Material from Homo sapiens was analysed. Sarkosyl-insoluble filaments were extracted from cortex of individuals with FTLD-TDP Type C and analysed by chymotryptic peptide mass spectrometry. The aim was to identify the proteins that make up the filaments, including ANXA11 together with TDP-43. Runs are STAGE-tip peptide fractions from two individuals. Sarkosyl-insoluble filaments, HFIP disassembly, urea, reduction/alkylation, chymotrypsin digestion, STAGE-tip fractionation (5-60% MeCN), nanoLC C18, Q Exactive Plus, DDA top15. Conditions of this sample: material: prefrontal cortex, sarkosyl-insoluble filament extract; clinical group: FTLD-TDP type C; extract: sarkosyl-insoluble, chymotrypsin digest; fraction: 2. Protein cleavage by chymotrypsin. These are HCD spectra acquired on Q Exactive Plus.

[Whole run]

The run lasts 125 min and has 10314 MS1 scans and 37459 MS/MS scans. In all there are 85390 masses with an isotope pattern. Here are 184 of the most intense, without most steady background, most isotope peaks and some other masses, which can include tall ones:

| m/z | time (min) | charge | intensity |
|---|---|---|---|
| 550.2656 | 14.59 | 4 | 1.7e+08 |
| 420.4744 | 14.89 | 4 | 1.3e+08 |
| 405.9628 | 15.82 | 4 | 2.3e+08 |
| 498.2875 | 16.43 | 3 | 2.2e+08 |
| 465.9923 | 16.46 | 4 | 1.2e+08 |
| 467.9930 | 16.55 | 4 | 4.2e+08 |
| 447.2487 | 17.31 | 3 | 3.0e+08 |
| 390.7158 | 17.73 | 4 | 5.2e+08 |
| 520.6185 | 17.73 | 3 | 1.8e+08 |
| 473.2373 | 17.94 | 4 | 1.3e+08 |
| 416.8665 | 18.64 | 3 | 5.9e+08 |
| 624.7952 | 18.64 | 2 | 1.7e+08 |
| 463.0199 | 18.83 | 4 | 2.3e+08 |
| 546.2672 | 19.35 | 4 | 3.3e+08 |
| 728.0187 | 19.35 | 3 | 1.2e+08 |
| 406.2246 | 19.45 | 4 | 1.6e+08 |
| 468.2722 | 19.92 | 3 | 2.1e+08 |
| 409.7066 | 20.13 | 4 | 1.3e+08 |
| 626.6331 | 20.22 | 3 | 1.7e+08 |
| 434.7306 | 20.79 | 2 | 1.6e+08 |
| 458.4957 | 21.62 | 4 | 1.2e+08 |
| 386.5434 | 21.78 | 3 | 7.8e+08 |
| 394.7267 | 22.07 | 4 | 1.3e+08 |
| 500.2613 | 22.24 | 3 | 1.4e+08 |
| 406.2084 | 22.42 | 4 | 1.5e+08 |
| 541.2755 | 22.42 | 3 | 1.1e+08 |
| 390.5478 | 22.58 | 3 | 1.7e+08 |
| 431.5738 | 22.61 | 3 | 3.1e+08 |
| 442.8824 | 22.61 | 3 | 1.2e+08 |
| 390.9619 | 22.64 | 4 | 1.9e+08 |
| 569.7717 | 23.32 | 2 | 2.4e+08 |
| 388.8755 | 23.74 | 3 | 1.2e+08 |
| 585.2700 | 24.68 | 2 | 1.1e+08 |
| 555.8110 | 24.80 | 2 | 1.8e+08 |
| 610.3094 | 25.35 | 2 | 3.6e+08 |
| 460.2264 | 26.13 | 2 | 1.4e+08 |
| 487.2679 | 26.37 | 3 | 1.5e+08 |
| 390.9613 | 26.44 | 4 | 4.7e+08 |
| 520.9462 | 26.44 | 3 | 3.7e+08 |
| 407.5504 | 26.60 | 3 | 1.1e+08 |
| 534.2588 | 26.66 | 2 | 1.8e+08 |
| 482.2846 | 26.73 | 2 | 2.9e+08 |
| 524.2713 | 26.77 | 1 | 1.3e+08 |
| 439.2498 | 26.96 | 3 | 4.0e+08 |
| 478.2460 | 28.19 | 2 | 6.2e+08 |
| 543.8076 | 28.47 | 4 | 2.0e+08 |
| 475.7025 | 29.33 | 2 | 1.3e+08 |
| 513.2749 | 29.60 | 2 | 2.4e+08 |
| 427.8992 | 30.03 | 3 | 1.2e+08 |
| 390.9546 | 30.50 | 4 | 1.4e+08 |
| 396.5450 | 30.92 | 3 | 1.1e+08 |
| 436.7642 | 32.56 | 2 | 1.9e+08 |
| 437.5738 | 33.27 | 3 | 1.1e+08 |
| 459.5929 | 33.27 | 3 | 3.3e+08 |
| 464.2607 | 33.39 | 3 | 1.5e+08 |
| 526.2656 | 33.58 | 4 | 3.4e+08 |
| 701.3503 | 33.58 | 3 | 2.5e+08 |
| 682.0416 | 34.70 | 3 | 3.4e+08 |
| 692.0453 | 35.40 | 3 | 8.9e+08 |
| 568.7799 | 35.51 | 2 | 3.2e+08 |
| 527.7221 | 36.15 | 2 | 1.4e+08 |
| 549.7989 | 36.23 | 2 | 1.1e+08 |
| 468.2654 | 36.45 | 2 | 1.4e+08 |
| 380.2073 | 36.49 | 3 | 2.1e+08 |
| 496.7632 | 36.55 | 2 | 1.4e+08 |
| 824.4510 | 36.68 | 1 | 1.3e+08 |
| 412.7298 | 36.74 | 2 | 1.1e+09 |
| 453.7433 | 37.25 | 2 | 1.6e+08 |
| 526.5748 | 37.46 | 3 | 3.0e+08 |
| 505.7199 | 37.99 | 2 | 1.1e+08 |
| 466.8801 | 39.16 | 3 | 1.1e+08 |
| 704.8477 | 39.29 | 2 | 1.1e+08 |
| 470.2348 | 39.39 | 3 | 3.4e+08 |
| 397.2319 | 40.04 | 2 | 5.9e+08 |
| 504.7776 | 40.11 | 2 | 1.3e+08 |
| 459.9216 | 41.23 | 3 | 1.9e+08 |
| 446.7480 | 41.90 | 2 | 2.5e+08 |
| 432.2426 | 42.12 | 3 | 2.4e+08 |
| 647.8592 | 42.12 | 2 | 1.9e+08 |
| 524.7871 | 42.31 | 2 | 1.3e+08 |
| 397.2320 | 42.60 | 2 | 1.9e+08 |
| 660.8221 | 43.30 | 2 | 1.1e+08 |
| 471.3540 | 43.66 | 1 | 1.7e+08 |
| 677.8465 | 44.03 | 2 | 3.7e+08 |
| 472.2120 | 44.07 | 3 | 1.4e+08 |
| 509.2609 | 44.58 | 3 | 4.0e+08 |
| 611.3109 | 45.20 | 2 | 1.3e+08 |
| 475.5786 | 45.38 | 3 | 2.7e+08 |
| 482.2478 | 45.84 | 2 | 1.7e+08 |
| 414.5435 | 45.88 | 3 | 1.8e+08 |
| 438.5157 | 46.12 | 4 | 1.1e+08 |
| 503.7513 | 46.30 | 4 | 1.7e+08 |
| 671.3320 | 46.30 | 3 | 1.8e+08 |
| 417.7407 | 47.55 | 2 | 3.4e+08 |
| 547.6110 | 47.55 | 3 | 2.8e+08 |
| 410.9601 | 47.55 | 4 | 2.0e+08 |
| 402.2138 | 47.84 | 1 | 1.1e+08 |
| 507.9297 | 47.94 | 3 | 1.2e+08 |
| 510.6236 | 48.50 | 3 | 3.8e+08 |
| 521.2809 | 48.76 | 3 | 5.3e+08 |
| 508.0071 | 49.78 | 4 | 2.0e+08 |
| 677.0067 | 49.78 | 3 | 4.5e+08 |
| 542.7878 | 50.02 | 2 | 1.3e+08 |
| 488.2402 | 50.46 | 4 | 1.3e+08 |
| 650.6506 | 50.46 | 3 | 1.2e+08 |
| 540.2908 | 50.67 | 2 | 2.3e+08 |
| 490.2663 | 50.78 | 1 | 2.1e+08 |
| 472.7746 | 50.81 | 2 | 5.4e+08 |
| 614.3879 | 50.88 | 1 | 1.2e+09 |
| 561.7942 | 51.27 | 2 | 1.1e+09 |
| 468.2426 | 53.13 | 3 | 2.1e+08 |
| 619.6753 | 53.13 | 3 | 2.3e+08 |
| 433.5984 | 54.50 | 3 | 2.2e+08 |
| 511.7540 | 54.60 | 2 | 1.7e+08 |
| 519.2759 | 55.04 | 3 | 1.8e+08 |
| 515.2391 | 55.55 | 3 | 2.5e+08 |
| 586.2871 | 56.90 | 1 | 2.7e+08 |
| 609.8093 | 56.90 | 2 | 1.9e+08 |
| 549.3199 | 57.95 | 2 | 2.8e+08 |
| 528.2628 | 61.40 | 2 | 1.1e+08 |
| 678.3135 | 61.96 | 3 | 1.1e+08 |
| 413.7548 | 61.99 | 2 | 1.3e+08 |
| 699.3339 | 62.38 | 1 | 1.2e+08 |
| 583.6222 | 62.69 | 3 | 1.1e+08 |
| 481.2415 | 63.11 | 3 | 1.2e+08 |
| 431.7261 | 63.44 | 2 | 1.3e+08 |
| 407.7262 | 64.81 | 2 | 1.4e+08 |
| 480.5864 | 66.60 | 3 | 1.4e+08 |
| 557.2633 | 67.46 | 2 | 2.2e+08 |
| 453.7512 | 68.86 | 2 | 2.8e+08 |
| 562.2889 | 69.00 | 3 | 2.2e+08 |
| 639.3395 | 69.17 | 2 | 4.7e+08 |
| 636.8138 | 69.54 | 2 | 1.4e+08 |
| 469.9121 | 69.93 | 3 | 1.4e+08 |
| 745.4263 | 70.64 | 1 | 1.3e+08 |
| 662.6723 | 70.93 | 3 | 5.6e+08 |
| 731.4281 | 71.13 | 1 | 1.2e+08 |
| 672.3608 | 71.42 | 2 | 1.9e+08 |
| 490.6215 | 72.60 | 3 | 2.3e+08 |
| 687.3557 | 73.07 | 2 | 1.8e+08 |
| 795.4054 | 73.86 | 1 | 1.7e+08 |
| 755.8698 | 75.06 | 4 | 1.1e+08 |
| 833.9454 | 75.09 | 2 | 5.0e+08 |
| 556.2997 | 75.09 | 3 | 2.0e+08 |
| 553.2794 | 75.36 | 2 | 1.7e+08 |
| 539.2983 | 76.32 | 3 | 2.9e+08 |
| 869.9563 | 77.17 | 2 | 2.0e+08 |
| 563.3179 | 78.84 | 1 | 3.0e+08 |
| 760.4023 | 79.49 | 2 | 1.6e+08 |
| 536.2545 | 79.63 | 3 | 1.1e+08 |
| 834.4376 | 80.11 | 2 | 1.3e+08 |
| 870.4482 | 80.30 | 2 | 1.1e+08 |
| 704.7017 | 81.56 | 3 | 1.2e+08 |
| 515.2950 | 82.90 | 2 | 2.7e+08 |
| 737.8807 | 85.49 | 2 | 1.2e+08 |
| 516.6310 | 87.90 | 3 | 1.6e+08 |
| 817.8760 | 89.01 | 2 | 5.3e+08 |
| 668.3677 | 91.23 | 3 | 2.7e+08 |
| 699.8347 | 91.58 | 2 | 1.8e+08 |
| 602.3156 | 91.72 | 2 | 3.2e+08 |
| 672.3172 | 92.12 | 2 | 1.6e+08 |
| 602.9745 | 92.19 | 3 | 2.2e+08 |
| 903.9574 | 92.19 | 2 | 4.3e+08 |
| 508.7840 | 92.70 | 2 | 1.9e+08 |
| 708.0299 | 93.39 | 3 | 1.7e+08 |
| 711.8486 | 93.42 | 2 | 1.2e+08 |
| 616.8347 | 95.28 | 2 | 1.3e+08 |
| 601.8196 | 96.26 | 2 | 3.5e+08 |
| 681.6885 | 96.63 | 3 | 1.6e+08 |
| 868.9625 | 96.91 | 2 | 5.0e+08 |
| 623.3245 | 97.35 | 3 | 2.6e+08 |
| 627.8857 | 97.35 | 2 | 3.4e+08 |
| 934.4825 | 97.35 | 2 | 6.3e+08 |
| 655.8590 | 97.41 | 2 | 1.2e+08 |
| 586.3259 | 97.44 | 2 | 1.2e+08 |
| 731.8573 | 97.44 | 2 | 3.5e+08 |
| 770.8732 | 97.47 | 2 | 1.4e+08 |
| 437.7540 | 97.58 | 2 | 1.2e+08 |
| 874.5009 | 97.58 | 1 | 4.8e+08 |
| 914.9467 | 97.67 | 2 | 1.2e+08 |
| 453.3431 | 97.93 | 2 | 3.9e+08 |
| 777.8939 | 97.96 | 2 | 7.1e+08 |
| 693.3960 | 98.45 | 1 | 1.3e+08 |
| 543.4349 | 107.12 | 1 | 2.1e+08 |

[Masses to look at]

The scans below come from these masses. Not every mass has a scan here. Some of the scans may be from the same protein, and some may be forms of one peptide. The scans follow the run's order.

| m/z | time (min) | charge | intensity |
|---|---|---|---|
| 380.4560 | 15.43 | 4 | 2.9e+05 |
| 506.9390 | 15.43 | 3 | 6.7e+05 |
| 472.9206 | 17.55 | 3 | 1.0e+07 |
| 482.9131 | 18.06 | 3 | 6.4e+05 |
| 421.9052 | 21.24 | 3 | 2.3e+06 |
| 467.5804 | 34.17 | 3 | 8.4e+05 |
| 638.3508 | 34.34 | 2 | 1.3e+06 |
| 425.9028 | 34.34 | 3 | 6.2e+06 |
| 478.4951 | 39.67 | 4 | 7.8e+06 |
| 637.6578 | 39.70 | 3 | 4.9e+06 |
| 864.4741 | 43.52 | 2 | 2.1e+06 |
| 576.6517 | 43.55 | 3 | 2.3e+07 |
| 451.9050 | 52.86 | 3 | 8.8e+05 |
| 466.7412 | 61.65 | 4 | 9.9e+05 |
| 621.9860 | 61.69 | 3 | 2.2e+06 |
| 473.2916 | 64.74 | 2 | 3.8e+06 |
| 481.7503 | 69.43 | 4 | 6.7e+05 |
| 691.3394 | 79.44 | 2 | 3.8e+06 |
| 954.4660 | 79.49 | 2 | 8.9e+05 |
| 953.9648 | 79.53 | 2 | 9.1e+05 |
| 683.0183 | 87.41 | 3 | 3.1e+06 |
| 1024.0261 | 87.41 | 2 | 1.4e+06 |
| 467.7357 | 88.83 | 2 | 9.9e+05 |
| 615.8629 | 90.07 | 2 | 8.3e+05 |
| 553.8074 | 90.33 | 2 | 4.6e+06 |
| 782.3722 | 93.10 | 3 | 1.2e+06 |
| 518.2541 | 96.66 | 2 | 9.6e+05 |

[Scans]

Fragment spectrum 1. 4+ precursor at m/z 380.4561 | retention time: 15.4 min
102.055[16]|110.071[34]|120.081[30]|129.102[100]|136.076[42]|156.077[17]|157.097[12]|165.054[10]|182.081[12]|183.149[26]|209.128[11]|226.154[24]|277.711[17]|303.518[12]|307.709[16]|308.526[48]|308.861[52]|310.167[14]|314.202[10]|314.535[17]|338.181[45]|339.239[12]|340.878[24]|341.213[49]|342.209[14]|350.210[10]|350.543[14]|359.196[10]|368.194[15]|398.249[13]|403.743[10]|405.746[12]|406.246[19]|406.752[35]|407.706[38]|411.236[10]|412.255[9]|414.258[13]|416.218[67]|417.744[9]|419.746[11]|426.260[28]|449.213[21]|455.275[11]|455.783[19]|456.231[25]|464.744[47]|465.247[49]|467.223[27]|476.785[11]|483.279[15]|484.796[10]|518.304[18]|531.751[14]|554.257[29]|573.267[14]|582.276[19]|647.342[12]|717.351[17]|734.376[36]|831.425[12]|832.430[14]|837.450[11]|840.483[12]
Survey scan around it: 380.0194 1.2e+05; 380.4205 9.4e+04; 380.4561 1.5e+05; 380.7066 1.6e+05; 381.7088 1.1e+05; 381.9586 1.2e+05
Identified fragments:
| m/z | ion |
|---|---|
| 182.081 | y1 +Y |
| 338.181 | y2 +R |
| 467.223 | y3 +E |
| 554.257 | y4 +S |
| 226.154 | b2 +KP |
| 339.239 | b3 +I |
| 342.209 | b6^2+ +TSR |
| 426.260 | b8^2+ +PA |
| 483.279 | b9^2+ +N |
| 449.213 | y3-H2O |
| 531.751 | y9-NH3^2+ |
| 582.276 | y10-NH3^2+ |
| 209.128 | b2-NH3 |
| 417.744 | b8-NH3^2+ |
| 102.055 | imm E |
| 136.076 | imm Y |
Leading candidate: KPITSRPANSERY
Assignment confidence: 99%

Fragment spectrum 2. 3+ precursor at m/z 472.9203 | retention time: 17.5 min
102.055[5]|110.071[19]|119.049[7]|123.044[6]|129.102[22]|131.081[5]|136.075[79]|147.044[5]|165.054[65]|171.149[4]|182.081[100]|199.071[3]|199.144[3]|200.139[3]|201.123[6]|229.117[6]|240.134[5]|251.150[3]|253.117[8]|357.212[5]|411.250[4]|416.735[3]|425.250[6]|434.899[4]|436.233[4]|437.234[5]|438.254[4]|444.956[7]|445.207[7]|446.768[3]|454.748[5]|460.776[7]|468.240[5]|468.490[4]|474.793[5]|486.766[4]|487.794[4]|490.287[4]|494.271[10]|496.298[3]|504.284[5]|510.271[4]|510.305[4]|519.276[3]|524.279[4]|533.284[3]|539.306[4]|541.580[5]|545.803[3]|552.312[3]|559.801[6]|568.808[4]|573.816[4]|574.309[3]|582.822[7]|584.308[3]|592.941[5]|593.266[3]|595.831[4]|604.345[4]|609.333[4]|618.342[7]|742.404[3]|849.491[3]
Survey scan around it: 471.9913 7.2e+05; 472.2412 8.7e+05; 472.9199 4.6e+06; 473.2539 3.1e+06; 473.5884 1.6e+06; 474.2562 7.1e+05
Identified fragments:
| m/z | ion |
|---|---|
| 182.081 | y1 +Y |
| 253.117 | y2 +A |
| 357.212 | b3 +KEV |
| 494.271 | b4 +H |
| 849.491 | b7 +KQV |
| 425.250 | b7^2+ |
| 539.306 | b9^2+ +VE |
| 582.822 | b10^2+ +S |
| 618.342 | b11^2+ +A |
| 240.134 | b2-H2O |
| 416.735 | b7-NH3^2+ |
| 573.816 | b10-H2O^2+ |
| 574.309 | b10-NH3^2+ |
| 609.333 | b11-H2O^2+ |
| 171.149 | internal VV-CO |
| 199.144 | internal VV |
| 201.123 | internal EV-CO |
| 229.117 | internal EV |
| 102.055 | imm E |
| 110.071 | imm H |
| 136.075 | imm Y |
Leading candidate: KEVHKQVVESAY
Assignment confidence: 99%

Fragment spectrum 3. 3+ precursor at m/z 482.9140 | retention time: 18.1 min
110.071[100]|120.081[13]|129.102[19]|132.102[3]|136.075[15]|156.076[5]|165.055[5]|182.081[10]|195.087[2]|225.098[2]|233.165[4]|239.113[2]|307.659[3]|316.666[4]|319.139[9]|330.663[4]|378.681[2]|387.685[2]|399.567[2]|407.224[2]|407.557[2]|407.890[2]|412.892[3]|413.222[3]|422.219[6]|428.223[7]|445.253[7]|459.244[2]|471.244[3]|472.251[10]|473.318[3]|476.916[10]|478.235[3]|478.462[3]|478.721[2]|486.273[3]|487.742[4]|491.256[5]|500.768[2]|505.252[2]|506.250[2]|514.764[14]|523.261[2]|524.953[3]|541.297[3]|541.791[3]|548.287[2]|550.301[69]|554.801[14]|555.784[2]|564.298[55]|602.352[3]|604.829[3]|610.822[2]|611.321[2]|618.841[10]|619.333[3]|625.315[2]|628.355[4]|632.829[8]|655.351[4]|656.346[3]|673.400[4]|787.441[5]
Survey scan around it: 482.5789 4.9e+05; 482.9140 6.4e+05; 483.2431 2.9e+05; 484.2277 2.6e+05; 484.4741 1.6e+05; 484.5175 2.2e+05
Identified fragments:
| m/z | ion |
|---|---|
| 182.081 | y1 +Y |
| 319.139 | y2 +H |
| 487.742 | y10^2+ |
| 472.251 | b4 |
| 514.764 | b11^2+ |
| 564.298 | b12^2+ +V |
| 632.829 | b13^2+ +H |
| 506.250 | b11-NH3^2+ |
| 555.784 | b12-NH3^2+ |
| 110.071 | imm H |
| 136.075 | imm Y |
Leading candidate: RTVDGTARGGGVHY via the M+1 peak
Assignment confidence: 90%

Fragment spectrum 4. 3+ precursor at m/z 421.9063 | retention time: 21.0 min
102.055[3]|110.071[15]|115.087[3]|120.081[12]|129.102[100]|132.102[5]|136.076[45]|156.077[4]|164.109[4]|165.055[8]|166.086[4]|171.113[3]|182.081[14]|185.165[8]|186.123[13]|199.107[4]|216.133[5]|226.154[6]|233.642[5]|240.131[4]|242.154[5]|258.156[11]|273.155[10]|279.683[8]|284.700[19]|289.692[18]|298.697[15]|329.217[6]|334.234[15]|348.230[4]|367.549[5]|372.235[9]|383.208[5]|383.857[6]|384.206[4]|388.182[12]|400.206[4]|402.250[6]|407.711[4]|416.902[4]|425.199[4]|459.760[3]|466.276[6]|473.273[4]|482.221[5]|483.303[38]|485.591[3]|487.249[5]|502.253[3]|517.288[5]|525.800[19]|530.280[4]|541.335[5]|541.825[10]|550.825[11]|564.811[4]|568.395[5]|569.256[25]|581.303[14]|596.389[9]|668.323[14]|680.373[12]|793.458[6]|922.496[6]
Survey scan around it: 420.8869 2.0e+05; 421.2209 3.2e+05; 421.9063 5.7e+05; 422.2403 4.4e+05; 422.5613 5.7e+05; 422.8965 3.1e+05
Identified fragments:
| m/z | ion |
|---|---|
| 182.081 | y1 +Y |
| 425.199 | y3 +KD |
| 482.221 | y4 +G |
| 569.256 | y5 +S |
| 668.323 | y6 +V |
| 258.156 | b2 +RT |
| 483.303 | b4 +PK |
| 242.154 | b4^2+ |
| 596.389 | b5 +I |
| 298.697 | b5^2+ |
| 348.230 | b6^2+ +V |
| 541.825 | b10^2+ |
| 466.276 | b4-NH3 |
| 233.642 | b4-NH3^2+ |
| 289.692 | b5-H2O^2+ |
| 568.395 | a5 |
| 273.155 | internal SGK |
| 388.182 | internal SGKD |
| 136.076 | imm Y |
Leading candidate: RTPKIVSGKDY
Assignment confidence: 99%

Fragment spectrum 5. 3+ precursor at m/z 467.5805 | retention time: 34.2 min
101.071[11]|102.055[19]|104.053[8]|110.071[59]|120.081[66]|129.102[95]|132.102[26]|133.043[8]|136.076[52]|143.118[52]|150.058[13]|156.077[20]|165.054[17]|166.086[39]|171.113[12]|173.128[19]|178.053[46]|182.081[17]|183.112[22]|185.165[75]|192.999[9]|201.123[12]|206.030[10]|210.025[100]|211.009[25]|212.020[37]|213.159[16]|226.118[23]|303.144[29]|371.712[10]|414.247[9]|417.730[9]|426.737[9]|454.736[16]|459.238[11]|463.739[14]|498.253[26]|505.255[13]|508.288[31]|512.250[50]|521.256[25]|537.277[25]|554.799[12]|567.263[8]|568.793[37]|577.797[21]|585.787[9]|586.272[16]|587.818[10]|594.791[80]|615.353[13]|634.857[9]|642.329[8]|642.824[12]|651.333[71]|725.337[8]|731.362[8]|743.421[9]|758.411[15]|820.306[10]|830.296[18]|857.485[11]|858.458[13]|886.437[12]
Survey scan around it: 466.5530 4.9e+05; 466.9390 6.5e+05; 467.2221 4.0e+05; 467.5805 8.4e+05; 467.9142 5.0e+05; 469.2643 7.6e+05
Identified fragments:
| m/z | ion |
|---|---|
| 166.086 | y1 +F |
| 303.144 | y2 +H |
| 459.238 | y4 +GV |
| 858.458 | y7 +DRK |
| 537.277 | y9^2+ +NT |
| 594.791 | y10^2+ +D |
| 651.333 | y11^2+ +L |
| 213.159 | b2 +VL |
| 585.787 | y10-H2O^2+ |
| 586.272 | y10-NH3^2+ |
| 642.329 | y11-H2O^2+ |
| 642.824 | y11-NH3^2+ |
| 185.165 | a2 |
| 110.071 | imm H |
| 120.081 | imm F |
Leading candidate: VLDNTDRKGVHF
Assignment confidence: 99%

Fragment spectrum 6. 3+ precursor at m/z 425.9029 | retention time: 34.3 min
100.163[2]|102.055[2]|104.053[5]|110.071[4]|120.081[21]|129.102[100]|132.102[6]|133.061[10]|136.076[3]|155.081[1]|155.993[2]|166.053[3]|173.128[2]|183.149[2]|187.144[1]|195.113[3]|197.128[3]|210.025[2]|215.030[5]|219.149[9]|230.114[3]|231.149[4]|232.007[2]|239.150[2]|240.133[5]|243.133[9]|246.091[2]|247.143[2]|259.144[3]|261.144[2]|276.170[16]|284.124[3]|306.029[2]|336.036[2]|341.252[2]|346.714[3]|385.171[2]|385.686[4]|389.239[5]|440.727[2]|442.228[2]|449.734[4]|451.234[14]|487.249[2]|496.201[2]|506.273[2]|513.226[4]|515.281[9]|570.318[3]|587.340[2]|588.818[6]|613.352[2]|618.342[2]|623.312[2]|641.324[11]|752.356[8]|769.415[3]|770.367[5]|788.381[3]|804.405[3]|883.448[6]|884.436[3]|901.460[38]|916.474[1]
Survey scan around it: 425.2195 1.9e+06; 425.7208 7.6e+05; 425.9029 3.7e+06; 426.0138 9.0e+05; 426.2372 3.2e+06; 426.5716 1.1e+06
Identified fragments:
| m/z | ion |
|---|---|
| 132.102 | y1 +L |
| 261.144 | y2 +E |
| 389.239 | y3 +K |
| 618.342 | y5 +TQ |
| 804.405 | y7 +GE |
| 901.460 | y8 +P |
| 451.234 | y8^2+ |
| 515.281 | y9^2+ +K |
| 588.818 | y10^2+ +F |
| 247.143 | b2 +VF |
| 243.133 | y2-H2O |
| 883.448 | y8-H2O |
| 884.436 | y8-NH3 |
| 442.228 | y8-H2O^2+ |
| 506.273 | y9-H2O^2+ |
| 641.324 | b6-NH3 |
| 219.149 | a2 |
| 284.124 | internal PGE |
| 385.171 | internal PGET |
| 487.249 | internal ETQK |
| 513.226 | internal PGETQ |
| 102.055 | imm E |
| 120.081 | imm F |
Leading candidate: VFKPGETQKEL
Assignment confidence: 99%

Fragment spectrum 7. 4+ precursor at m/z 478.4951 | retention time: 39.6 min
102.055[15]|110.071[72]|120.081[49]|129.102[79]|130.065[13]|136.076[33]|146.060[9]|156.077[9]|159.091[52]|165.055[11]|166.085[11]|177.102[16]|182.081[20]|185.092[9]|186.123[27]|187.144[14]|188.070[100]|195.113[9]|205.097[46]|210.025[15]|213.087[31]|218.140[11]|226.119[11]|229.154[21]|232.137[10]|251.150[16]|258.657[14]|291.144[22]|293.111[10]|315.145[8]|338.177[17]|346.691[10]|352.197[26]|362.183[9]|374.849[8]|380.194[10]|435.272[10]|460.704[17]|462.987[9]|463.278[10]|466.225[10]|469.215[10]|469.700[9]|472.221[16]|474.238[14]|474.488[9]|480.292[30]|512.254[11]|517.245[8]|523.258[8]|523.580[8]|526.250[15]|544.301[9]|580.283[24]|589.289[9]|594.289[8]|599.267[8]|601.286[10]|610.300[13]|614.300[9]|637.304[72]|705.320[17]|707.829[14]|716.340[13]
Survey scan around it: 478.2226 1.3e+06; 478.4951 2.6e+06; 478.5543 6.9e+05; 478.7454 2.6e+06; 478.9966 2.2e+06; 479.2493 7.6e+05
Identified fragments:
| m/z | ion |
|---|---|
| 205.097 | y1 +W |
| 705.320 | y5 |
| 610.300 | y10^2+ |
| 716.340 | y12^2+ +PD |
| 523.580 | y13^3+ +H |
| 480.292 | b4 |
| 346.691 | b6^2+ +PD |
| 315.145 | y2-H2O |
| 707.829 | y12-NH3^2+ |
| 232.137 | b4-NH3^2+ |
| 338.177 | b6-NH3^2+ |
| 474.238 | parent-NH3^4+ |
| 352.197 | internal TLH |
| 599.267 | internal PDLGTD |
| 102.055 | imm E |
| 110.071 | imm H |
| 159.091 | imm W |
| 474.488 | parent-NH3^4+ iso1 |
Leading candidate: KTLHPDLGTDKDKEQW
Assignment confidence: 90%

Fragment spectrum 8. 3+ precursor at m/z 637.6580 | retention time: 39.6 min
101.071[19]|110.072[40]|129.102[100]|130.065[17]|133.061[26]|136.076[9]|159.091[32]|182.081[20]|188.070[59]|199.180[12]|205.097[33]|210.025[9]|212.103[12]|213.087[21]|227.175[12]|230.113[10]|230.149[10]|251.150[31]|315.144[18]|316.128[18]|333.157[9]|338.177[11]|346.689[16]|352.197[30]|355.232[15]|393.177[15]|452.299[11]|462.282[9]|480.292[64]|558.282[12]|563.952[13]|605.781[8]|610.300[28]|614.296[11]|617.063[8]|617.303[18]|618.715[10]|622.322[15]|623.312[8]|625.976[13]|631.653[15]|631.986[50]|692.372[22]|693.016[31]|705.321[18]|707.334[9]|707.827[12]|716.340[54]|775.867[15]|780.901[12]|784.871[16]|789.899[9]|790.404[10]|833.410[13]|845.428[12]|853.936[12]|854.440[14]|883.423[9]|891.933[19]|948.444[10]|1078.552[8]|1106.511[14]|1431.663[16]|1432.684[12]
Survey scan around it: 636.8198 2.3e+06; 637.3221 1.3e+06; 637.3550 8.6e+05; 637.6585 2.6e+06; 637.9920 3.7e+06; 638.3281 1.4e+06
Same neutral mass as scan 7, at another charge and at about the same time. Recurring here: scan 7's b4, b6^2+, y1, y5, y10^2+ and y12^2+.
Identified fragments:
| m/z | ion |
|---|---|
| 205.097 | y1 +W |
| 333.157 | y2 +Q |
| 705.321 | y5 +DKE |
| 833.410 | y6 +K |
| 948.444 | y7 +D |
| 1106.511 | y9 +GT |
| 610.300 | y10^2+ +L |
| 1431.663 | y12 +PD |
| 716.340 | y12^2+ |
| 784.871 | y13^2+ +H |
| 891.933 | y15^2+ +TL |
| 230.149 | b2 +KT |
| 480.292 | b4 +LH |
| 692.372 | b6 +PD |
| 346.689 | b6^2+ |
| 1078.552 | b10 |
| 789.899 | b14^2+ |
| 853.936 | b15^2+ +Q |
| 315.144 | y2-H2O |
| 316.128 | y2-NH3 |
| 707.334 | y12-H2O^2+ |
| 707.827 | y12-NH3^2+ |
| 775.867 | y13-H2O^2+ |
| 883.423 | y15-NH3^2+ |
| 462.282 | b4-H2O |
| 338.177 | b6-NH3^2+ |
| 780.901 | b14-H2O^2+ |
| 845.428 | b15-NH3^2+ |
| 452.299 | a4 |
| 631.653 | parent-H2O^3+ |
| 631.986 | parent-NH3^3+ |
| 213.087 | internal PD |
| 251.150 | internal LH |
| 352.197 | internal TLH |
| 101.071 | imm Q |
| 110.072 | imm H |
| 159.091 | imm W |
| 790.404 | b14^2+ iso1 |
| 854.440 | b15^2+ iso1 |
Leading candidate: KTLHPDLGTDKDKEQW
Assignment confidence: 99%

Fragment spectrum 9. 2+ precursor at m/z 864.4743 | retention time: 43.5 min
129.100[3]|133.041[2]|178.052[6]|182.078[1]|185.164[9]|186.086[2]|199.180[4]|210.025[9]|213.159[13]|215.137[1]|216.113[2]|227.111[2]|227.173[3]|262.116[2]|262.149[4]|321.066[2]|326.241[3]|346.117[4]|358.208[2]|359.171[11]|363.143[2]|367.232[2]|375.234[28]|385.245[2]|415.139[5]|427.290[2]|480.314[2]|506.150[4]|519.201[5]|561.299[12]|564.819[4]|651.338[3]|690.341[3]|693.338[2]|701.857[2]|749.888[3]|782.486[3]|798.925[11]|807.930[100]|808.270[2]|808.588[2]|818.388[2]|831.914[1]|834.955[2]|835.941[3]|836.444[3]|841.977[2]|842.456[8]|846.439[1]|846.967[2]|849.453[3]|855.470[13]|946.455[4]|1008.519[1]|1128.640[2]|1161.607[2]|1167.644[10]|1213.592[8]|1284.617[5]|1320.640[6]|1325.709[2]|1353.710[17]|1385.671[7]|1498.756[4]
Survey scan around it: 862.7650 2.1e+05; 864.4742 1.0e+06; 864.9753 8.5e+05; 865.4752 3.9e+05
Identified fragments:
| m/z | ion |
|---|---|
| 375.234 | y3 +SRL |
| 561.299 | y5 +GE |
| 690.341 | y6 +E |
| 946.455 | y8 +QQ |
| 651.338 | y12^2+ |
| 701.857 | y13^2+ +T |
| 213.159 | b2 +VI |
| 326.241 | b3 +I |
| 427.290 | b4 +T |
| 782.486 | b8 |
| 1167.644 | b11 +QQE |
| 1353.710 | b13 +GE |
| 798.925 | b15^2+ +SR |
| 358.208 | y3-NH3 |
| 1213.592 | y11-NH3 |
| 1284.617 | y12-NH3 |
| 1385.671 | y13-NH3 |
| 693.338 | y13-NH3^2+ |
| 1498.756 | y14-NH3 |
| 749.888 | y14-NH3^2+ |
| 480.314 | b5-H2O |
| 185.164 | a2 |
| 1325.709 | a13 |
| 855.470 | parent-H2O^2+ |
| 199.180 | internal II-CO |
| 215.137 | internal IT |
| 227.173 | internal II |
Leading candidate: VIITAGARQQEGESRL
Assignment confidence: 99%

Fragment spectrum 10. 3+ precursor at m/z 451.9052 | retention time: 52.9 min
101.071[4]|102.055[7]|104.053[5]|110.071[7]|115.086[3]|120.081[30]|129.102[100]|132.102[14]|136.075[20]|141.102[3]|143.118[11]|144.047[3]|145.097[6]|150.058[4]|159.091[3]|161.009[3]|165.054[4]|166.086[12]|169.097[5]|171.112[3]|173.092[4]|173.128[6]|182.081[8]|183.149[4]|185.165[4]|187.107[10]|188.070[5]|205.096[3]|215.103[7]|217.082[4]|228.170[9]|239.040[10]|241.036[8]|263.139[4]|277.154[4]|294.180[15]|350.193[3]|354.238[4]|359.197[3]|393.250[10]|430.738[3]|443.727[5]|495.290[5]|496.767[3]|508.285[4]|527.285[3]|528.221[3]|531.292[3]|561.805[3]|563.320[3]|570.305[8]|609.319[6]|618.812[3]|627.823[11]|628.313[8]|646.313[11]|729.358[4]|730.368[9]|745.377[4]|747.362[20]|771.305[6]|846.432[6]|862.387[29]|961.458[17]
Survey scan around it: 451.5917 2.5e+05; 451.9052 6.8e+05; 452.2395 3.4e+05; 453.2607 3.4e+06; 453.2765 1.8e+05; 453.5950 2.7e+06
Identified fragments:
| m/z | ion |
|---|---|
| 166.086 | y1 +F |
| 294.180 | y2 +K |
| 393.250 | y3 +V |
| 609.319 | y5 +TD |
| 570.305 | y10^2+ |
| 627.823 | y11^2+ +D |
| 215.103 | b2 +VD |
| 646.313 | b6 |
| 745.377 | b7 +V |
| 846.432 | b8 +T |
| 961.458 | b9 +D |
| 277.154 | y2-NH3 |
| 618.812 | y11-H2O^2+ |
| 187.107 | a2 |
| 120.081 | imm F |
Leading candidate: VDSRTSVTDVKF
Assignment confidence: 99%

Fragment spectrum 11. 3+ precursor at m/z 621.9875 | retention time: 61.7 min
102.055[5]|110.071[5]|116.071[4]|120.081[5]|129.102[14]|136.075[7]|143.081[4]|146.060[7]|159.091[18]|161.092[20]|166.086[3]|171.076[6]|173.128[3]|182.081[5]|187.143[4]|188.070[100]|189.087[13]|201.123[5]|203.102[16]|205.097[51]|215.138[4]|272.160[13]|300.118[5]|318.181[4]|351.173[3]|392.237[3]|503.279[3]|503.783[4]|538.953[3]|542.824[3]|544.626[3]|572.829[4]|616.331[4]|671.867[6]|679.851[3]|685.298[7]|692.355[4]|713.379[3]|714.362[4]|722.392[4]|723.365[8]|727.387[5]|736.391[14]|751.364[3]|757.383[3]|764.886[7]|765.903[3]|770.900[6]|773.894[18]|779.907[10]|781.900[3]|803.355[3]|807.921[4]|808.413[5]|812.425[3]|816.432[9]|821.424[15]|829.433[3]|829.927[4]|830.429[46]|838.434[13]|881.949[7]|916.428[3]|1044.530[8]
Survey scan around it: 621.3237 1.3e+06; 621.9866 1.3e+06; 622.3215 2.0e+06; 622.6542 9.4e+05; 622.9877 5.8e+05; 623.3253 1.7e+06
Identified fragments:
| m/z | ion |
|---|---|
| 205.097 | y1 +W |
| 318.181 | y2 +L |
| 838.434 | y14^2+ |
| 881.949 | y15^2+ +S |
| 189.087 | b2 +TS |
| 803.355 | b7 |
| 916.428 | b8 +L |
| 1044.530 | b9 +K |
| 723.365 | b13^2+ |
| 773.894 | b14^2+ +T |
| 830.429 | b15^2+ +L |
| 829.433 | y14-H2O^2+ |
| 829.927 | y14-NH3^2+ |
| 171.076 | b2-H2O |
| 300.118 | b3-H2O |
| 714.362 | b13-H2O^2+ |
| 764.886 | b14-H2O^2+ |
| 821.424 | b15-H2O^2+ |
| 161.092 | a2 |
| 187.143 | internal TL-CO |
| 215.138 | internal TL |
| 102.055 | imm E |
| 159.091 | imm W |
Leading candidate: TSEEEARLKKSADTLW
Assignment confidence: 99%

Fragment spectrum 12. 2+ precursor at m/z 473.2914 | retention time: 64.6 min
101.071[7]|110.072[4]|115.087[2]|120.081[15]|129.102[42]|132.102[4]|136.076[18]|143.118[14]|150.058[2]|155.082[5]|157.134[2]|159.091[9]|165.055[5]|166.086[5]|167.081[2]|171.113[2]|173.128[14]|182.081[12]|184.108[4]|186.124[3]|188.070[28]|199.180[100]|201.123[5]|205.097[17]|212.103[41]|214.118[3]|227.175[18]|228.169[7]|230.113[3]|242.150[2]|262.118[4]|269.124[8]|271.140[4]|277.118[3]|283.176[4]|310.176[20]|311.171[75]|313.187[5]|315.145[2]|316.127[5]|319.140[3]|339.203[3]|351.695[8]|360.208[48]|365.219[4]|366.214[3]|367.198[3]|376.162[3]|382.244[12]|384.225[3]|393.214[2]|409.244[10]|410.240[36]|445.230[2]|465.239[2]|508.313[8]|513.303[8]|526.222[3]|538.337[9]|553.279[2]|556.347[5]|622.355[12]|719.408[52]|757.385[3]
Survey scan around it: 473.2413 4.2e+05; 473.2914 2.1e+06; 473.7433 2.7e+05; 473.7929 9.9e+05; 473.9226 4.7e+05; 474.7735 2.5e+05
Identified fragments:
| m/z | ion |
|---|---|
| 182.081 | y1 +Y |
| 310.176 | y2 +K |
| 409.244 | y3 +V |
| 508.313 | y4 +V |
| 622.355 | y5 +N |
| 719.408 | y6 +P |
| 360.208 | y6^2+ |
| 227.175 | b2 +II |
| 351.695 | y6-NH3^2+ |
| 199.180 | a2 |
| 311.171 | internal PNV |
| 313.187 | internal NVV |
| 410.240 | internal PNVV |
| 538.337 | internal PNVVK |
| 136.076 | imm Y |
Leading candidate: IIPNVVKY
Assignment confidence: 99%

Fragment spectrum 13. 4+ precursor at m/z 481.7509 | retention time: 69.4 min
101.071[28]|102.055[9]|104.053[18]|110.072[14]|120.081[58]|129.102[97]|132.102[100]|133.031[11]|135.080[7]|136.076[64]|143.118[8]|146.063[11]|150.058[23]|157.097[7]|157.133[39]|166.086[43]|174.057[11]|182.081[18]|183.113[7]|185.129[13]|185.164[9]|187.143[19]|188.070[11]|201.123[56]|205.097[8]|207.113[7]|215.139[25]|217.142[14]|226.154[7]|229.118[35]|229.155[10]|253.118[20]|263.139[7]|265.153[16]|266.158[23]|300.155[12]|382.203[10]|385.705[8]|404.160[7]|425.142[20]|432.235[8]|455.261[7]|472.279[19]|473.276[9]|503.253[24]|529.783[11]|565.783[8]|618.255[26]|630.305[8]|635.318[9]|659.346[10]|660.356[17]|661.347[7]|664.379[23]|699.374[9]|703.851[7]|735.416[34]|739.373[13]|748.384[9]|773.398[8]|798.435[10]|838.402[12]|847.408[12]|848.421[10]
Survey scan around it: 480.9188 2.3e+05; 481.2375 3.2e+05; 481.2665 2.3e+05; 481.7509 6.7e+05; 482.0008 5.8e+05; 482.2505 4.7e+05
Identified fragments: no ion series assigned
Leading candidate: no reliable match

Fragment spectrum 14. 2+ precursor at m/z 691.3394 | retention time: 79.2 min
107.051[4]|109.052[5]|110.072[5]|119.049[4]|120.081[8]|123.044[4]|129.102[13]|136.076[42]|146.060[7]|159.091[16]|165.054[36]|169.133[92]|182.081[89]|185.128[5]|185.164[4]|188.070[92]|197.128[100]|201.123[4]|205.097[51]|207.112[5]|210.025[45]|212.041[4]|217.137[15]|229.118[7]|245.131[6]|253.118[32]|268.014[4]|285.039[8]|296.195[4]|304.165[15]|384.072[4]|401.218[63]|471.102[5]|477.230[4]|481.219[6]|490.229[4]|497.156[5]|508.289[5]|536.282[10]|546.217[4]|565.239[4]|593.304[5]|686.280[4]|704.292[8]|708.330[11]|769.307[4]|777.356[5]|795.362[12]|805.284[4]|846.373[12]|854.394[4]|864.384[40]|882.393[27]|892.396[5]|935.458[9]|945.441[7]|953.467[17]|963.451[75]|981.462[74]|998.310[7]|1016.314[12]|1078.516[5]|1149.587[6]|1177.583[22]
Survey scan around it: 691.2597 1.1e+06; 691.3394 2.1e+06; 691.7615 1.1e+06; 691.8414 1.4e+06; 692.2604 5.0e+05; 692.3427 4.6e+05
Identified fragments:
| m/z | ion |
|---|---|
| 205.097 | y1 +W |
| 304.165 | y2 +V |
| 401.218 | y3 +P |
| 536.282 | b5 |
| 593.304 | b6 +G |
| 708.330 | b7 +D |
| 795.362 | b8 +S |
| 882.393 | b9 +S |
| 981.462 | b10 +V |
| 1078.516 | b11 +P |
| 1177.583 | b12 +V |
| 777.356 | b8-H2O |
| 864.384 | b9-H2O |
| 963.451 | b10-H2O |
| 185.164 | a2 |
| 508.289 | a5 |
| 854.394 | a9 |
| 953.467 | a10 |
| 1149.587 | a12 |
| 296.195 | internal VPV |
| 110.072 | imm H |
| 159.091 | imm W |
Leading candidate: VLGEHGDSSVPVW
Assignment confidence: 98%

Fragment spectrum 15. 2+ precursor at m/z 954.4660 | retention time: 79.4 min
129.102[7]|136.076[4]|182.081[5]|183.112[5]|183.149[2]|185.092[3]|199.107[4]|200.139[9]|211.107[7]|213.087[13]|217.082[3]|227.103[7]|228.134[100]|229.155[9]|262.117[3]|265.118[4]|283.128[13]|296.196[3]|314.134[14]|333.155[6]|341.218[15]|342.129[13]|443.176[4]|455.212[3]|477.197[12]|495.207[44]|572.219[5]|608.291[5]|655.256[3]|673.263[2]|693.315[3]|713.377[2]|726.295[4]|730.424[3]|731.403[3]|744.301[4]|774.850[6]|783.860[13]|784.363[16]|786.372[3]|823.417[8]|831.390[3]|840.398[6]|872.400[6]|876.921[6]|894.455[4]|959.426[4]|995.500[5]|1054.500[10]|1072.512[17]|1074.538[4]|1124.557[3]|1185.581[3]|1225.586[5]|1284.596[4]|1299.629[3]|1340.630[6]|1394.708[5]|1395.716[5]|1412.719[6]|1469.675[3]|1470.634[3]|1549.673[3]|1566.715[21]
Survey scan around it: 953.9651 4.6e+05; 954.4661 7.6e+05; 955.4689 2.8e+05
Identified fragments:
| m/z | ion |
|---|---|
| 182.081 | y1 +Y |
| 283.128 | y2 +T |
| 495.207 | y4 +PD |
| 608.291 | y5 +L |
| 823.417 | y7 +KS |
| 894.455 | y8 +A |
| 995.500 | y9 +T |
| 1124.557 | y10 +E |
| 1225.586 | y11 +T |
| 1340.630 | y12 +D |
| 1469.675 | y13 +E |
| 1566.715 | y14 +P |
| 783.860 | y14^2+ |
| 840.398 | y15^2+ +L |
| 228.134 | b2 +IN |
| 341.218 | b3 +L |
| 1299.629 | b12 |
| 1412.719 | b13 +L |
| 265.118 | y2-H2O |
| 477.197 | y4-H2O |
| 1549.673 | y14-NH3 |
| 774.850 | y14-H2O^2+ |
| 831.390 | y15-H2O^2+ |
| 211.107 | b2-NH3 |
| 1394.708 | b13-H2O |
| 200.139 | a2 |
| 185.092 | internal PD-CO |
| 199.107 | internal PE-CO |
| 213.087 | internal PD |
| 217.082 | internal DT |
| 227.103 | internal PE |
| 314.134 | internal PDT |
| 342.129 | internal PED |
| 443.176 | internal PEDT |
| 455.212 | internal LPED |
| 572.219 | internal PEDTE |
| 673.263 | internal PEDTET |
| 136.076 | imm Y |
| 784.363 | y14^2+ iso1 |
| 1395.716 | b13-H2O iso1 |
Leading candidate: INLPEDTETAKSLPDTY via the M+1 peak
Assignment confidence: 99%

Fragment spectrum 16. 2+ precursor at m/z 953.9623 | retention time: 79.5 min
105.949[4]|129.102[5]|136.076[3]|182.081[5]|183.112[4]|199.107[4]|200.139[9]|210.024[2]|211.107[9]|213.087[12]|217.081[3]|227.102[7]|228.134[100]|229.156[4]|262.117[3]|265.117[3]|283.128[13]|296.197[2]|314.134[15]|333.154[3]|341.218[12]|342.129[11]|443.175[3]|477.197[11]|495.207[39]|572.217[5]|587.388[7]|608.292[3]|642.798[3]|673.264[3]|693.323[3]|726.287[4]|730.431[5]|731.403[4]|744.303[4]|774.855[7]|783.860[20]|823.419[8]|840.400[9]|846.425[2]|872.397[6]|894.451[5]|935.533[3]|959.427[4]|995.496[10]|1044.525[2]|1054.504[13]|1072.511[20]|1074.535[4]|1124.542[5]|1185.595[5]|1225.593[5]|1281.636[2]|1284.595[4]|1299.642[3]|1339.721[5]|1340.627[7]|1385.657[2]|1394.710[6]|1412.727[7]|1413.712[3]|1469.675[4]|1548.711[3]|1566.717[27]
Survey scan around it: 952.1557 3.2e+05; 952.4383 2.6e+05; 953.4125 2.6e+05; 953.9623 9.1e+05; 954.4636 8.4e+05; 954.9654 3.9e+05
Identified fragments:
| m/z | ion |
|---|---|
| 182.081 | y1 +Y |
| 283.128 | y2 +T |
| 495.207 | y4 +PD |
| 608.292 | y5 +L |
| 823.419 | y7 +KS |
| 894.451 | y8 +A |
| 995.496 | y9 +T |
| 1124.542 | y10 +E |
| 1225.593 | y11 +T |
| 1340.627 | y12 +D |
| 1469.675 | y13 +E |
| 1566.717 | y14 +P |
| 783.860 | y14^2+ |
| 840.400 | y15^2+ +L |
| 228.134 | b2 +IN |
| 341.218 | b3 +L |
| 1299.642 | b12 |
| 1412.727 | b13 +L |
| 265.117 | y2-H2O |
| 477.197 | y4-H2O |
| 1548.711 | y14-H2O |
| 774.855 | y14-H2O^2+ |
| 211.107 | b2-NH3 |
| 1281.636 | b12-H2O |
| 1394.710 | b13-H2O |
| 200.139 | a2 |
| 199.107 | internal PE-CO |
| 213.087 | internal PD |
| 217.081 | internal DT |
| 227.102 | internal PE |
| 314.134 | internal PDT |
| 342.129 | internal PED |
| 443.175 | internal PEDT |
| 572.217 | internal PEDTE |
| 673.264 | internal PEDTET |
| 136.076 | imm Y |
Leading candidate: INLPEDTETAKSLPDTY
Assignment confidence: 99%

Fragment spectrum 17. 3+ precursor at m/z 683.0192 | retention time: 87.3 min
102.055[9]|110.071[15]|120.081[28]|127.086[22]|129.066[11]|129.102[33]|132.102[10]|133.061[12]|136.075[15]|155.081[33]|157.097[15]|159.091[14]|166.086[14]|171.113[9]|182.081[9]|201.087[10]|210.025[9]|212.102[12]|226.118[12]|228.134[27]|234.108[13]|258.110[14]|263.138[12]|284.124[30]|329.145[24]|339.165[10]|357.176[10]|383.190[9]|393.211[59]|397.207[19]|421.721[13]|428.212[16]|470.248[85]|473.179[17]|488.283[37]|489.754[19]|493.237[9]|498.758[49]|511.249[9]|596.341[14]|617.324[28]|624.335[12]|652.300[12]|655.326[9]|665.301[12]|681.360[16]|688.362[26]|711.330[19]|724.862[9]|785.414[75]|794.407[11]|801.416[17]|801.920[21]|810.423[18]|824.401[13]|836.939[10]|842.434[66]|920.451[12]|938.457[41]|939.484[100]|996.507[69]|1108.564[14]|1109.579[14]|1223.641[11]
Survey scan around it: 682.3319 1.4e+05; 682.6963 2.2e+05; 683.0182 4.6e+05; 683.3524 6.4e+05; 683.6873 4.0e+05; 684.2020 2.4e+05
Identified fragments:
| m/z | ion |
|---|---|
| 132.102 | y1 +L |
| 488.283 | y4 +ARE |
| 617.324 | y5 +E |
| 688.362 | y6 +A |
| 785.414 | y7 +P |
| 393.211 | y7^2+ |
| 842.434 | y8 +G |
| 421.721 | y8^2+ |
| 939.484 | y9 +P |
| 470.248 | y9^2+ |
| 996.507 | y10 +G |
| 498.758 | y10^2+ |
| 1223.641 | y13 +GGL |
| 810.423 | y17^2+ |
| 157.097 | b2 +VG |
| 228.134 | b3 +A |
| 357.176 | b4 +E |
| 428.212 | b5 +A |
| 711.330 | b8 +PGE |
| 938.457 | b11 +LGG |
| 1108.564 | b13 +LG |
| 489.754 | y10-H2O^2+ |
| 801.416 | y17-H2O^2+ |
| 836.939 | y18-H2O^2+ |
| 339.165 | b4-H2O |
| 920.451 | b11-H2O |
| 129.102 | a2 |
| 127.086 | internal PG-CO |
| 129.066 | internal GA |
| 155.081 | internal PG |
| 171.113 | internal LG |
| 201.087 | internal AE |
| 212.102 | internal GPG |
| 226.118 | internal APG |
| 258.110 | internal GAE |
| 284.124 | internal PGE |
| 329.145 | internal GAEA |
| 397.207 | internal PGEL |
| 511.249 | internal PGELGG |
| 102.055 | imm E |
| 801.920 | y17-H2O^2+ iso1 |
Leading candidate: VGAEAPGELGGLGPGPAEAREL
Assignment confidence: 99%

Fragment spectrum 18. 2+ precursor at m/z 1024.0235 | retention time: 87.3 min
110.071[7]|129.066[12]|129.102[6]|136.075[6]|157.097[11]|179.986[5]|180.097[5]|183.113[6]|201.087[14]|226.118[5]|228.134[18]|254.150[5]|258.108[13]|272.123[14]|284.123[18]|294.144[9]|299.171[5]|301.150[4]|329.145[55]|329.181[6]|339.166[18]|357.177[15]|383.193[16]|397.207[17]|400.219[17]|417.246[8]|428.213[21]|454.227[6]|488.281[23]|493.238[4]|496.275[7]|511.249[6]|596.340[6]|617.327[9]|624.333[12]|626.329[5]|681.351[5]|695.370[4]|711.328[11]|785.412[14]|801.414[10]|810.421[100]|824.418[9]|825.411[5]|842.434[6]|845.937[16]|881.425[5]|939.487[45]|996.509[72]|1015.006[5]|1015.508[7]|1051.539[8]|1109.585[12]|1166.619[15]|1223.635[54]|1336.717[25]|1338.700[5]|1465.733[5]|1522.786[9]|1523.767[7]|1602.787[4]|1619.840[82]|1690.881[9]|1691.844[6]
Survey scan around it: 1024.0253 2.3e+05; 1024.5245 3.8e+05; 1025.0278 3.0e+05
The same neutral mass as scan 17, at another charge and at about the same time. The peaks in common include that scan's y4, y5, y7, y8, y9, y10, y13 and y17^2+.
Identified fragments:
| m/z | ion |
|---|---|
| 417.246 | y3 +REL |
| 488.281 | y4 +A |
| 617.327 | y5 +E |
| 785.412 | y7 +PA |
| 842.434 | y8 +G |
| 939.487 | y9 +P |
| 996.509 | y10 +G |
| 1109.585 | y11 +L |
| 1166.619 | y12 +G |
| 1223.635 | y13 +G |
| 1336.717 | y14 +L |
| 1522.786 | y16 +GE |
| 1619.840 | y17 +P |
| 810.421 | y17^2+ |
| 1690.881 | y18 +A |
| 845.937 | y18^2+ |
| 157.097 | b2 +VG |
| 228.134 | b3 +A |
| 357.177 | b4 +E |
| 428.213 | b5 +A |
| 711.328 | b8 +PGE |
| 824.418 | b9 +L |
| 881.425 | b10 +G |
| 1051.539 | b12 +GL |
| 400.219 | y3-NH3 |
| 825.411 | y8-NH3 |
| 801.414 | y17-H2O^2+ |
| 339.166 | b4-H2O |
| 129.102 | a2 |
| 329.181 | a4 |
| 1015.508 | parent-NH3^2+ |
| 129.066 | internal GA |
| 201.087 | internal AE |
| 226.118 | internal APG |
| 258.108 | internal GAE |
| 272.123 | internal AEA |
| 284.123 | internal PGE |
| 329.145 | internal GAEA |
| 397.207 | internal PGEL |
| 454.227 | internal PGELG |
| 511.249 | internal PGELGG |
Leading candidate: VGAEAPGELGGLGPGPAEAREL
Assignment confidence: 99%

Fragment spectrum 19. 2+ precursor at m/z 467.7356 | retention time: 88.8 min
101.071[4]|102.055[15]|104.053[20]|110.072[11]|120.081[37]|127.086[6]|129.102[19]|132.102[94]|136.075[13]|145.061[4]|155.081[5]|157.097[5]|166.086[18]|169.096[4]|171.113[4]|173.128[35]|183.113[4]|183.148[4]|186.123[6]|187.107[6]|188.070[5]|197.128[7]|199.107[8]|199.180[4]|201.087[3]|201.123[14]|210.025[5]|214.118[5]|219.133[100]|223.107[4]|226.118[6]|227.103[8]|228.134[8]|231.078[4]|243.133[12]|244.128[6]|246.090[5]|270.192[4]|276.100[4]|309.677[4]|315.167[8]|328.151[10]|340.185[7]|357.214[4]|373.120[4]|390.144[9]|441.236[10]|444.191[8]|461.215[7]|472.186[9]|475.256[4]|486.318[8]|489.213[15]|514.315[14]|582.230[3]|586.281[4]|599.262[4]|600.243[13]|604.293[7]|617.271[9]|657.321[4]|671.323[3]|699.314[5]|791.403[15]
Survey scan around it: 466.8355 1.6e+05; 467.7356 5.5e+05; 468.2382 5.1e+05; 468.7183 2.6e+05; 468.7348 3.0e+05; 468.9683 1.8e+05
Identified fragments:
| m/z | ion |
|---|---|
| 132.102 | y1 +L |
| 219.133 | y2 +S |
| 145.061 | b2 +SG |
| 276.100 | b3 +M |
| 390.144 | b4 +N |
| 489.213 | b5 +V |
| 617.271 | b7 +AG |
| 201.123 | y2-H2O |
| 357.214 | y4-H2O |
| 373.120 | b4-NH3 |
| 472.186 | b5-NH3 |
| 599.262 | b7-H2O |
| 600.243 | b7-NH3 |
| 699.314 | b8-NH3 |
| 461.215 | a5 |
| 129.102 | internal GV-CO |
| 157.097 | internal GV |
| 169.096 | internal VS-H2O |
| 171.113 | internal VA |
| 186.123 | internal NV-CO |
| 187.107 | internal VS |
| 214.118 | internal NV |
| 226.118 | internal GVS-H2O |
| 228.134 | internal VAG |
| 244.128 | internal GVS |
| 246.090 | internal MN |
| 315.167 | internal AGVS |
| 104.053 | imm M |
Leading candidate: SGMNVAGVSL
Assignment confidence: 99%

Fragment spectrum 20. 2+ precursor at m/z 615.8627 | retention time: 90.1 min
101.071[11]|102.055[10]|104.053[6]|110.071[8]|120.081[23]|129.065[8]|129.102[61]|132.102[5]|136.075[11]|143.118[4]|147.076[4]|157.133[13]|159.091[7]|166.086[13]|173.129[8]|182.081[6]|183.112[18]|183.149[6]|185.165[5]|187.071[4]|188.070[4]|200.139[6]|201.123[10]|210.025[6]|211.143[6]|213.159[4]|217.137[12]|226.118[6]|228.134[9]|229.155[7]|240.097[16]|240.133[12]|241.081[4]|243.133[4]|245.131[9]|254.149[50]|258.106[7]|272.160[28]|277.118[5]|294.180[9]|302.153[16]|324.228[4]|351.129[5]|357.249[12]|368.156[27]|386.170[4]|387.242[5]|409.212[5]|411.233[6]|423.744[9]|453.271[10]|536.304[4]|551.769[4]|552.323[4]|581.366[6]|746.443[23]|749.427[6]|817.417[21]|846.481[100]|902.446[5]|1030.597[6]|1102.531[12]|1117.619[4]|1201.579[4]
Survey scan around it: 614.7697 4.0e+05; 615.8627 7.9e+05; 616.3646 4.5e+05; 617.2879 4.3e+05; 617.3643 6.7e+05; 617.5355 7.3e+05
Identified fragments:
| m/z | ion |
|---|---|
| 182.081 | y1 +Y |
| 749.427 | y6 |
| 846.481 | y7 +P |
| 423.744 | y7^2+ |
| 1030.597 | y9 +AI |
| 201.123 | b2 +IS |
| 272.160 | b3 +A |
| 183.112 | b2-H2O |
| 254.149 | b3-H2O |
| 173.129 | a2 |
| 552.323 | internal PANIR |
| 136.075 | imm Y |
Leading candidate: ISAIPANIRIY
Assignment confidence: 95%

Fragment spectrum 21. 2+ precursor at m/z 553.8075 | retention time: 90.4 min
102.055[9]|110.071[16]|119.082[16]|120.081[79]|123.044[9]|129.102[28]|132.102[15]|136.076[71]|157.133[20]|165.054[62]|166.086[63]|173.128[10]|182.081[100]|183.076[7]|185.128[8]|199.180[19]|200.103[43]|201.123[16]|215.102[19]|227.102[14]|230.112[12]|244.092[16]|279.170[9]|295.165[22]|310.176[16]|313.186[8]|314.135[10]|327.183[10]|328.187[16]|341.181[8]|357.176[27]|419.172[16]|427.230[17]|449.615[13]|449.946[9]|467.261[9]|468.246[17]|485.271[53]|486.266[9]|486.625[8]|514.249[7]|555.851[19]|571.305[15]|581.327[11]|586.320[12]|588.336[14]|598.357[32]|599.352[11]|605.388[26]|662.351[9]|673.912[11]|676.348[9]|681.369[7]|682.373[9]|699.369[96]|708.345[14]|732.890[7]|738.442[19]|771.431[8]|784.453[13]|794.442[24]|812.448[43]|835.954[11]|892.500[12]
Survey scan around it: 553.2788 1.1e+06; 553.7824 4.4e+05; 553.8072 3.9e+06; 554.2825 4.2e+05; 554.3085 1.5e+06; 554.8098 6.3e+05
Identified fragments:
| m/z | ion |
|---|---|
| 182.081 | y1 +Y |
| 295.165 | y2 +I |
| 892.500 | y7 |
| 215.102 | b2 +[Acetyl]-AT |
| 328.187 | b3 +L |
| 571.305 | b5 +KD |
| 699.369 | b6 +Q |
| 812.448 | b7 +L |
| 310.176 | b3-H2O |
| 341.181 | b6-H2O^2+ |
| 794.442 | b7-H2O |
| 784.453 | a7 |
| 357.176 | internal DQL |
| 485.271 | internal LKDQ |
| 136.076 | imm Y |
Leading candidate: [Acetyl]-ATLKDQLIY
Assignment confidence: 99%

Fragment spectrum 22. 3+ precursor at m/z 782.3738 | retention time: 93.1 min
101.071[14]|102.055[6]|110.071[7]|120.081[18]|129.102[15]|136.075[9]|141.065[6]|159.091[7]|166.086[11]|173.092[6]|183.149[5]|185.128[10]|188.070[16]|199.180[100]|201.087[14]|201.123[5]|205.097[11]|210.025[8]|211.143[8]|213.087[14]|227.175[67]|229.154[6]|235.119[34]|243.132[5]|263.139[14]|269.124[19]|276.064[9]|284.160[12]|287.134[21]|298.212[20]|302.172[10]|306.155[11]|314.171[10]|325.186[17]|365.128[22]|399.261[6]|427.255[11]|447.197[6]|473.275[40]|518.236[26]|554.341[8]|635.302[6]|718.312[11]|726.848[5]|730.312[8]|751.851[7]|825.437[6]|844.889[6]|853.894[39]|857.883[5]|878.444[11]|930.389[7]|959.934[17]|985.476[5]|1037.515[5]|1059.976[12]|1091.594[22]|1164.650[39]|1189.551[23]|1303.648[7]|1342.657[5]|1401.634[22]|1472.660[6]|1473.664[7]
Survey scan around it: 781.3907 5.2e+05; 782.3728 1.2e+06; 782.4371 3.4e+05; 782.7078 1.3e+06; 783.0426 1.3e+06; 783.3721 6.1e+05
Identified fragments:
| m/z | ion |
|---|---|
| 205.097 | y1 +W |
| 365.128 | y2 +C[Carbamidomethyl] |
| 1189.551 | y9 |
| 1401.634 | y11 +PD |
| 1472.660 | y12 +A |
| 853.894 | y14^2+ +PH |
| 959.934 | y16^2+ +PD |
| 1059.976 | y18^2+ +AE |
| 227.175 | b2 +IL |
| 298.212 | b3 +A |
| 427.255 | b4 +E |
| 844.889 | y14-H2O^2+ |
| 199.180 | a2 |
| 399.261 | a4 |
| 306.155 | internal PHA |
| 314.171 | internal LAE |
| 447.197 | internal PDPH |
| 518.236 | internal PDPHA |
| 102.055 | imm E |
| 110.071 | imm H |
| 159.091 | imm W |
| 1473.664 | y12 iso1 |
Leading candidate: ILAEPDPHAPDPEKLELDC[Carbamidomethyl]W
Assignment confidence: 90%

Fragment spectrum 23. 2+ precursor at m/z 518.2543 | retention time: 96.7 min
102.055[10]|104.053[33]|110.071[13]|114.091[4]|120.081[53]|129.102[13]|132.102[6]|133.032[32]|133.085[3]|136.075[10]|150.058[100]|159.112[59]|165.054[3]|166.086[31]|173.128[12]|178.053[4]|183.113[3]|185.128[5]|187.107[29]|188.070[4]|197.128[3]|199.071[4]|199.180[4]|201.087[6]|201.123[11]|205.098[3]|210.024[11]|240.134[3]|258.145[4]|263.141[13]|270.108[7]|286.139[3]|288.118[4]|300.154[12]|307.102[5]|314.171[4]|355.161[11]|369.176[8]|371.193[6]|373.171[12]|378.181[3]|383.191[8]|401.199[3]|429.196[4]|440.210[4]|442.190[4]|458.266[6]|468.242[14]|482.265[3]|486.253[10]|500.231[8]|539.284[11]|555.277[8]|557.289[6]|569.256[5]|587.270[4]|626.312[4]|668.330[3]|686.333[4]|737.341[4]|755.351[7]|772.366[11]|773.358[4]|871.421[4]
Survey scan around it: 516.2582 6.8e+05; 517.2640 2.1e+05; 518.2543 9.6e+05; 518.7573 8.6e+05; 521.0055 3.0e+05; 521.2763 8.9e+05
Identified fragments:
| m/z | ion |
|---|---|
| 150.058 | y1 +M |
| 263.141 | y2 +I |
| 187.107 | b2 +SV |
| 258.145 | b3 +A |
| 373.171 | b4 +D |
| 486.253 | b5 +L |
| 557.289 | b6 +A |
| 686.333 | b7 +E |
| 773.358 | b8 +S |
| 240.134 | b3-H2O |
| 355.161 | b4-H2O |
| 468.242 | b5-H2O |
| 539.284 | b6-H2O |
| 668.330 | b7-H2O |
| 755.351 | b8-H2O |
| 159.112 | a2 |
| 173.128 | internal SI-CO |
| 183.113 | internal SI-H2O |
| 185.128 | internal LA |
| 201.087 | internal AE |
| 201.123 | internal SI |
| 270.108 | internal AES-H2O |
| 286.139 | internal VAD |
| 288.118 | internal AES |
| 300.154 | internal ADL |
| 314.171 | internal LAE |
| 371.193 | internal ADLA |
| 401.199 | internal LAES |
| 429.196 | internal DLAE |
| 102.055 | imm E |
| 104.053 | imm M |
Leading candidate: SVADLAESIM
Assignment confidence: 99%

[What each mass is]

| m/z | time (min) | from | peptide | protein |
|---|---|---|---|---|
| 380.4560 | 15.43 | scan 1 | KPITSRPANSERY | CMTR1 |
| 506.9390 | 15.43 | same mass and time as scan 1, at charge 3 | KPITSRPANSERY | CMTR1 |
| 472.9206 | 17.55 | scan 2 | KEVHKQVVESAY | LDHA |
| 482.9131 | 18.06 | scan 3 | RTVDGTARGGGVHY via the M+1 peak | SLC8A2 |
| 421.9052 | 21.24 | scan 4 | RTPKIVSGKDY | LDHA |
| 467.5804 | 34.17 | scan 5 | VLDNTDRKGVHF | CMTR1 |
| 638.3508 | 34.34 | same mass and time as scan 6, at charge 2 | VFKPGETQKEL | SLC8A2 |
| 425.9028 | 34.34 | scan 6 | VFKPGETQKEL | SLC8A2 |
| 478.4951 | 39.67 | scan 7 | KTLHPDLGTDKDKEQW | LDHA |
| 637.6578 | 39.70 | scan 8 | KTLHPDLGTDKDKEQW | LDHA |
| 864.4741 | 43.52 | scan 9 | VIITAGARQQEGESRL | LDHA |
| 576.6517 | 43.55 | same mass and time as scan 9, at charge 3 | VIITAGARQQEGESRL | LDHA |
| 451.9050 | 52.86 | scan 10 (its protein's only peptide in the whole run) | VDSRTSVTDVKF | SEH1L (rests on one peptide) |
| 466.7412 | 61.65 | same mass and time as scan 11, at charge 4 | TSEEEARLKKSADTLW | LDHA |
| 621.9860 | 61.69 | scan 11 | TSEEEARLKKSADTLW | LDHA |
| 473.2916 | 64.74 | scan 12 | IIPNVVKY | LDHA |
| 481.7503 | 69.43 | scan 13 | unknown | - |
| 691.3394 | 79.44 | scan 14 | VLGEHGDSSVPVW | LDHA |
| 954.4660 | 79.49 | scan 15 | INLPEDTETAKSLPDTY via the M+1 peak | ASH2L |
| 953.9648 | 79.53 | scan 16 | INLPEDTETAKSLPDTY | ASH2L |
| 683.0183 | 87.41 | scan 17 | VGAEAPGELGGLGPGPAEAREL | SLC8A2 |
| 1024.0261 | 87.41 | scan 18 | VGAEAPGELGGLGPGPAEAREL | SLC8A2 |
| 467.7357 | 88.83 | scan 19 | SGMNVAGVSL | LDHA |
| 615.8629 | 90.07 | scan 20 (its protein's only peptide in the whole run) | ISAIPANIRIY | NMT2 (rests on one peptide) |
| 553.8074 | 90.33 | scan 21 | [Acetyl]-ATLKDQLIY | LDHA |
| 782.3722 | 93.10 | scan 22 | ILAEPDPHAPDPEKLELDC[Carbamidomethyl]W | ASH2L |
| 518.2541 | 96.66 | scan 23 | SVADLAESIM | LDHA |

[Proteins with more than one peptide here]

- Scans 1 and 5: 2 peptides of Cap-specific mRNA (nucleoside-2'-O-)-methyltransferase 1 (CMTR1, Q8N1G2). These scans cover residues 349-360 and 431-443 of its 835 residues.
- Scans 2, 4, 7, 8, 9, 11, 12, 14, 19, 21 and 23: 10 peptides of L-lactate dehydrogenase A chain (LDHA, P00338). These scans cover residues 2-10, 73-83, 92-107, 120-127, 189-239, 255-264 and 309-324 of its 332 residues.
- Scans 3, 6, 17 and 18: 3 peptides of Sodium/calcium exchanger 2 (SLC8A2, Q9UPR5). These scans cover residues 287-308, 452-462 and 560-573 of its 921 residues.
- Scans 15, 16 and 22: 2 peptides of Set1/Ash2 histone methyltransferase complex subunit ASH2 (ASH2L, Q9UBL3). These scans cover residues 344-363 and 490-506 of its 628 residues.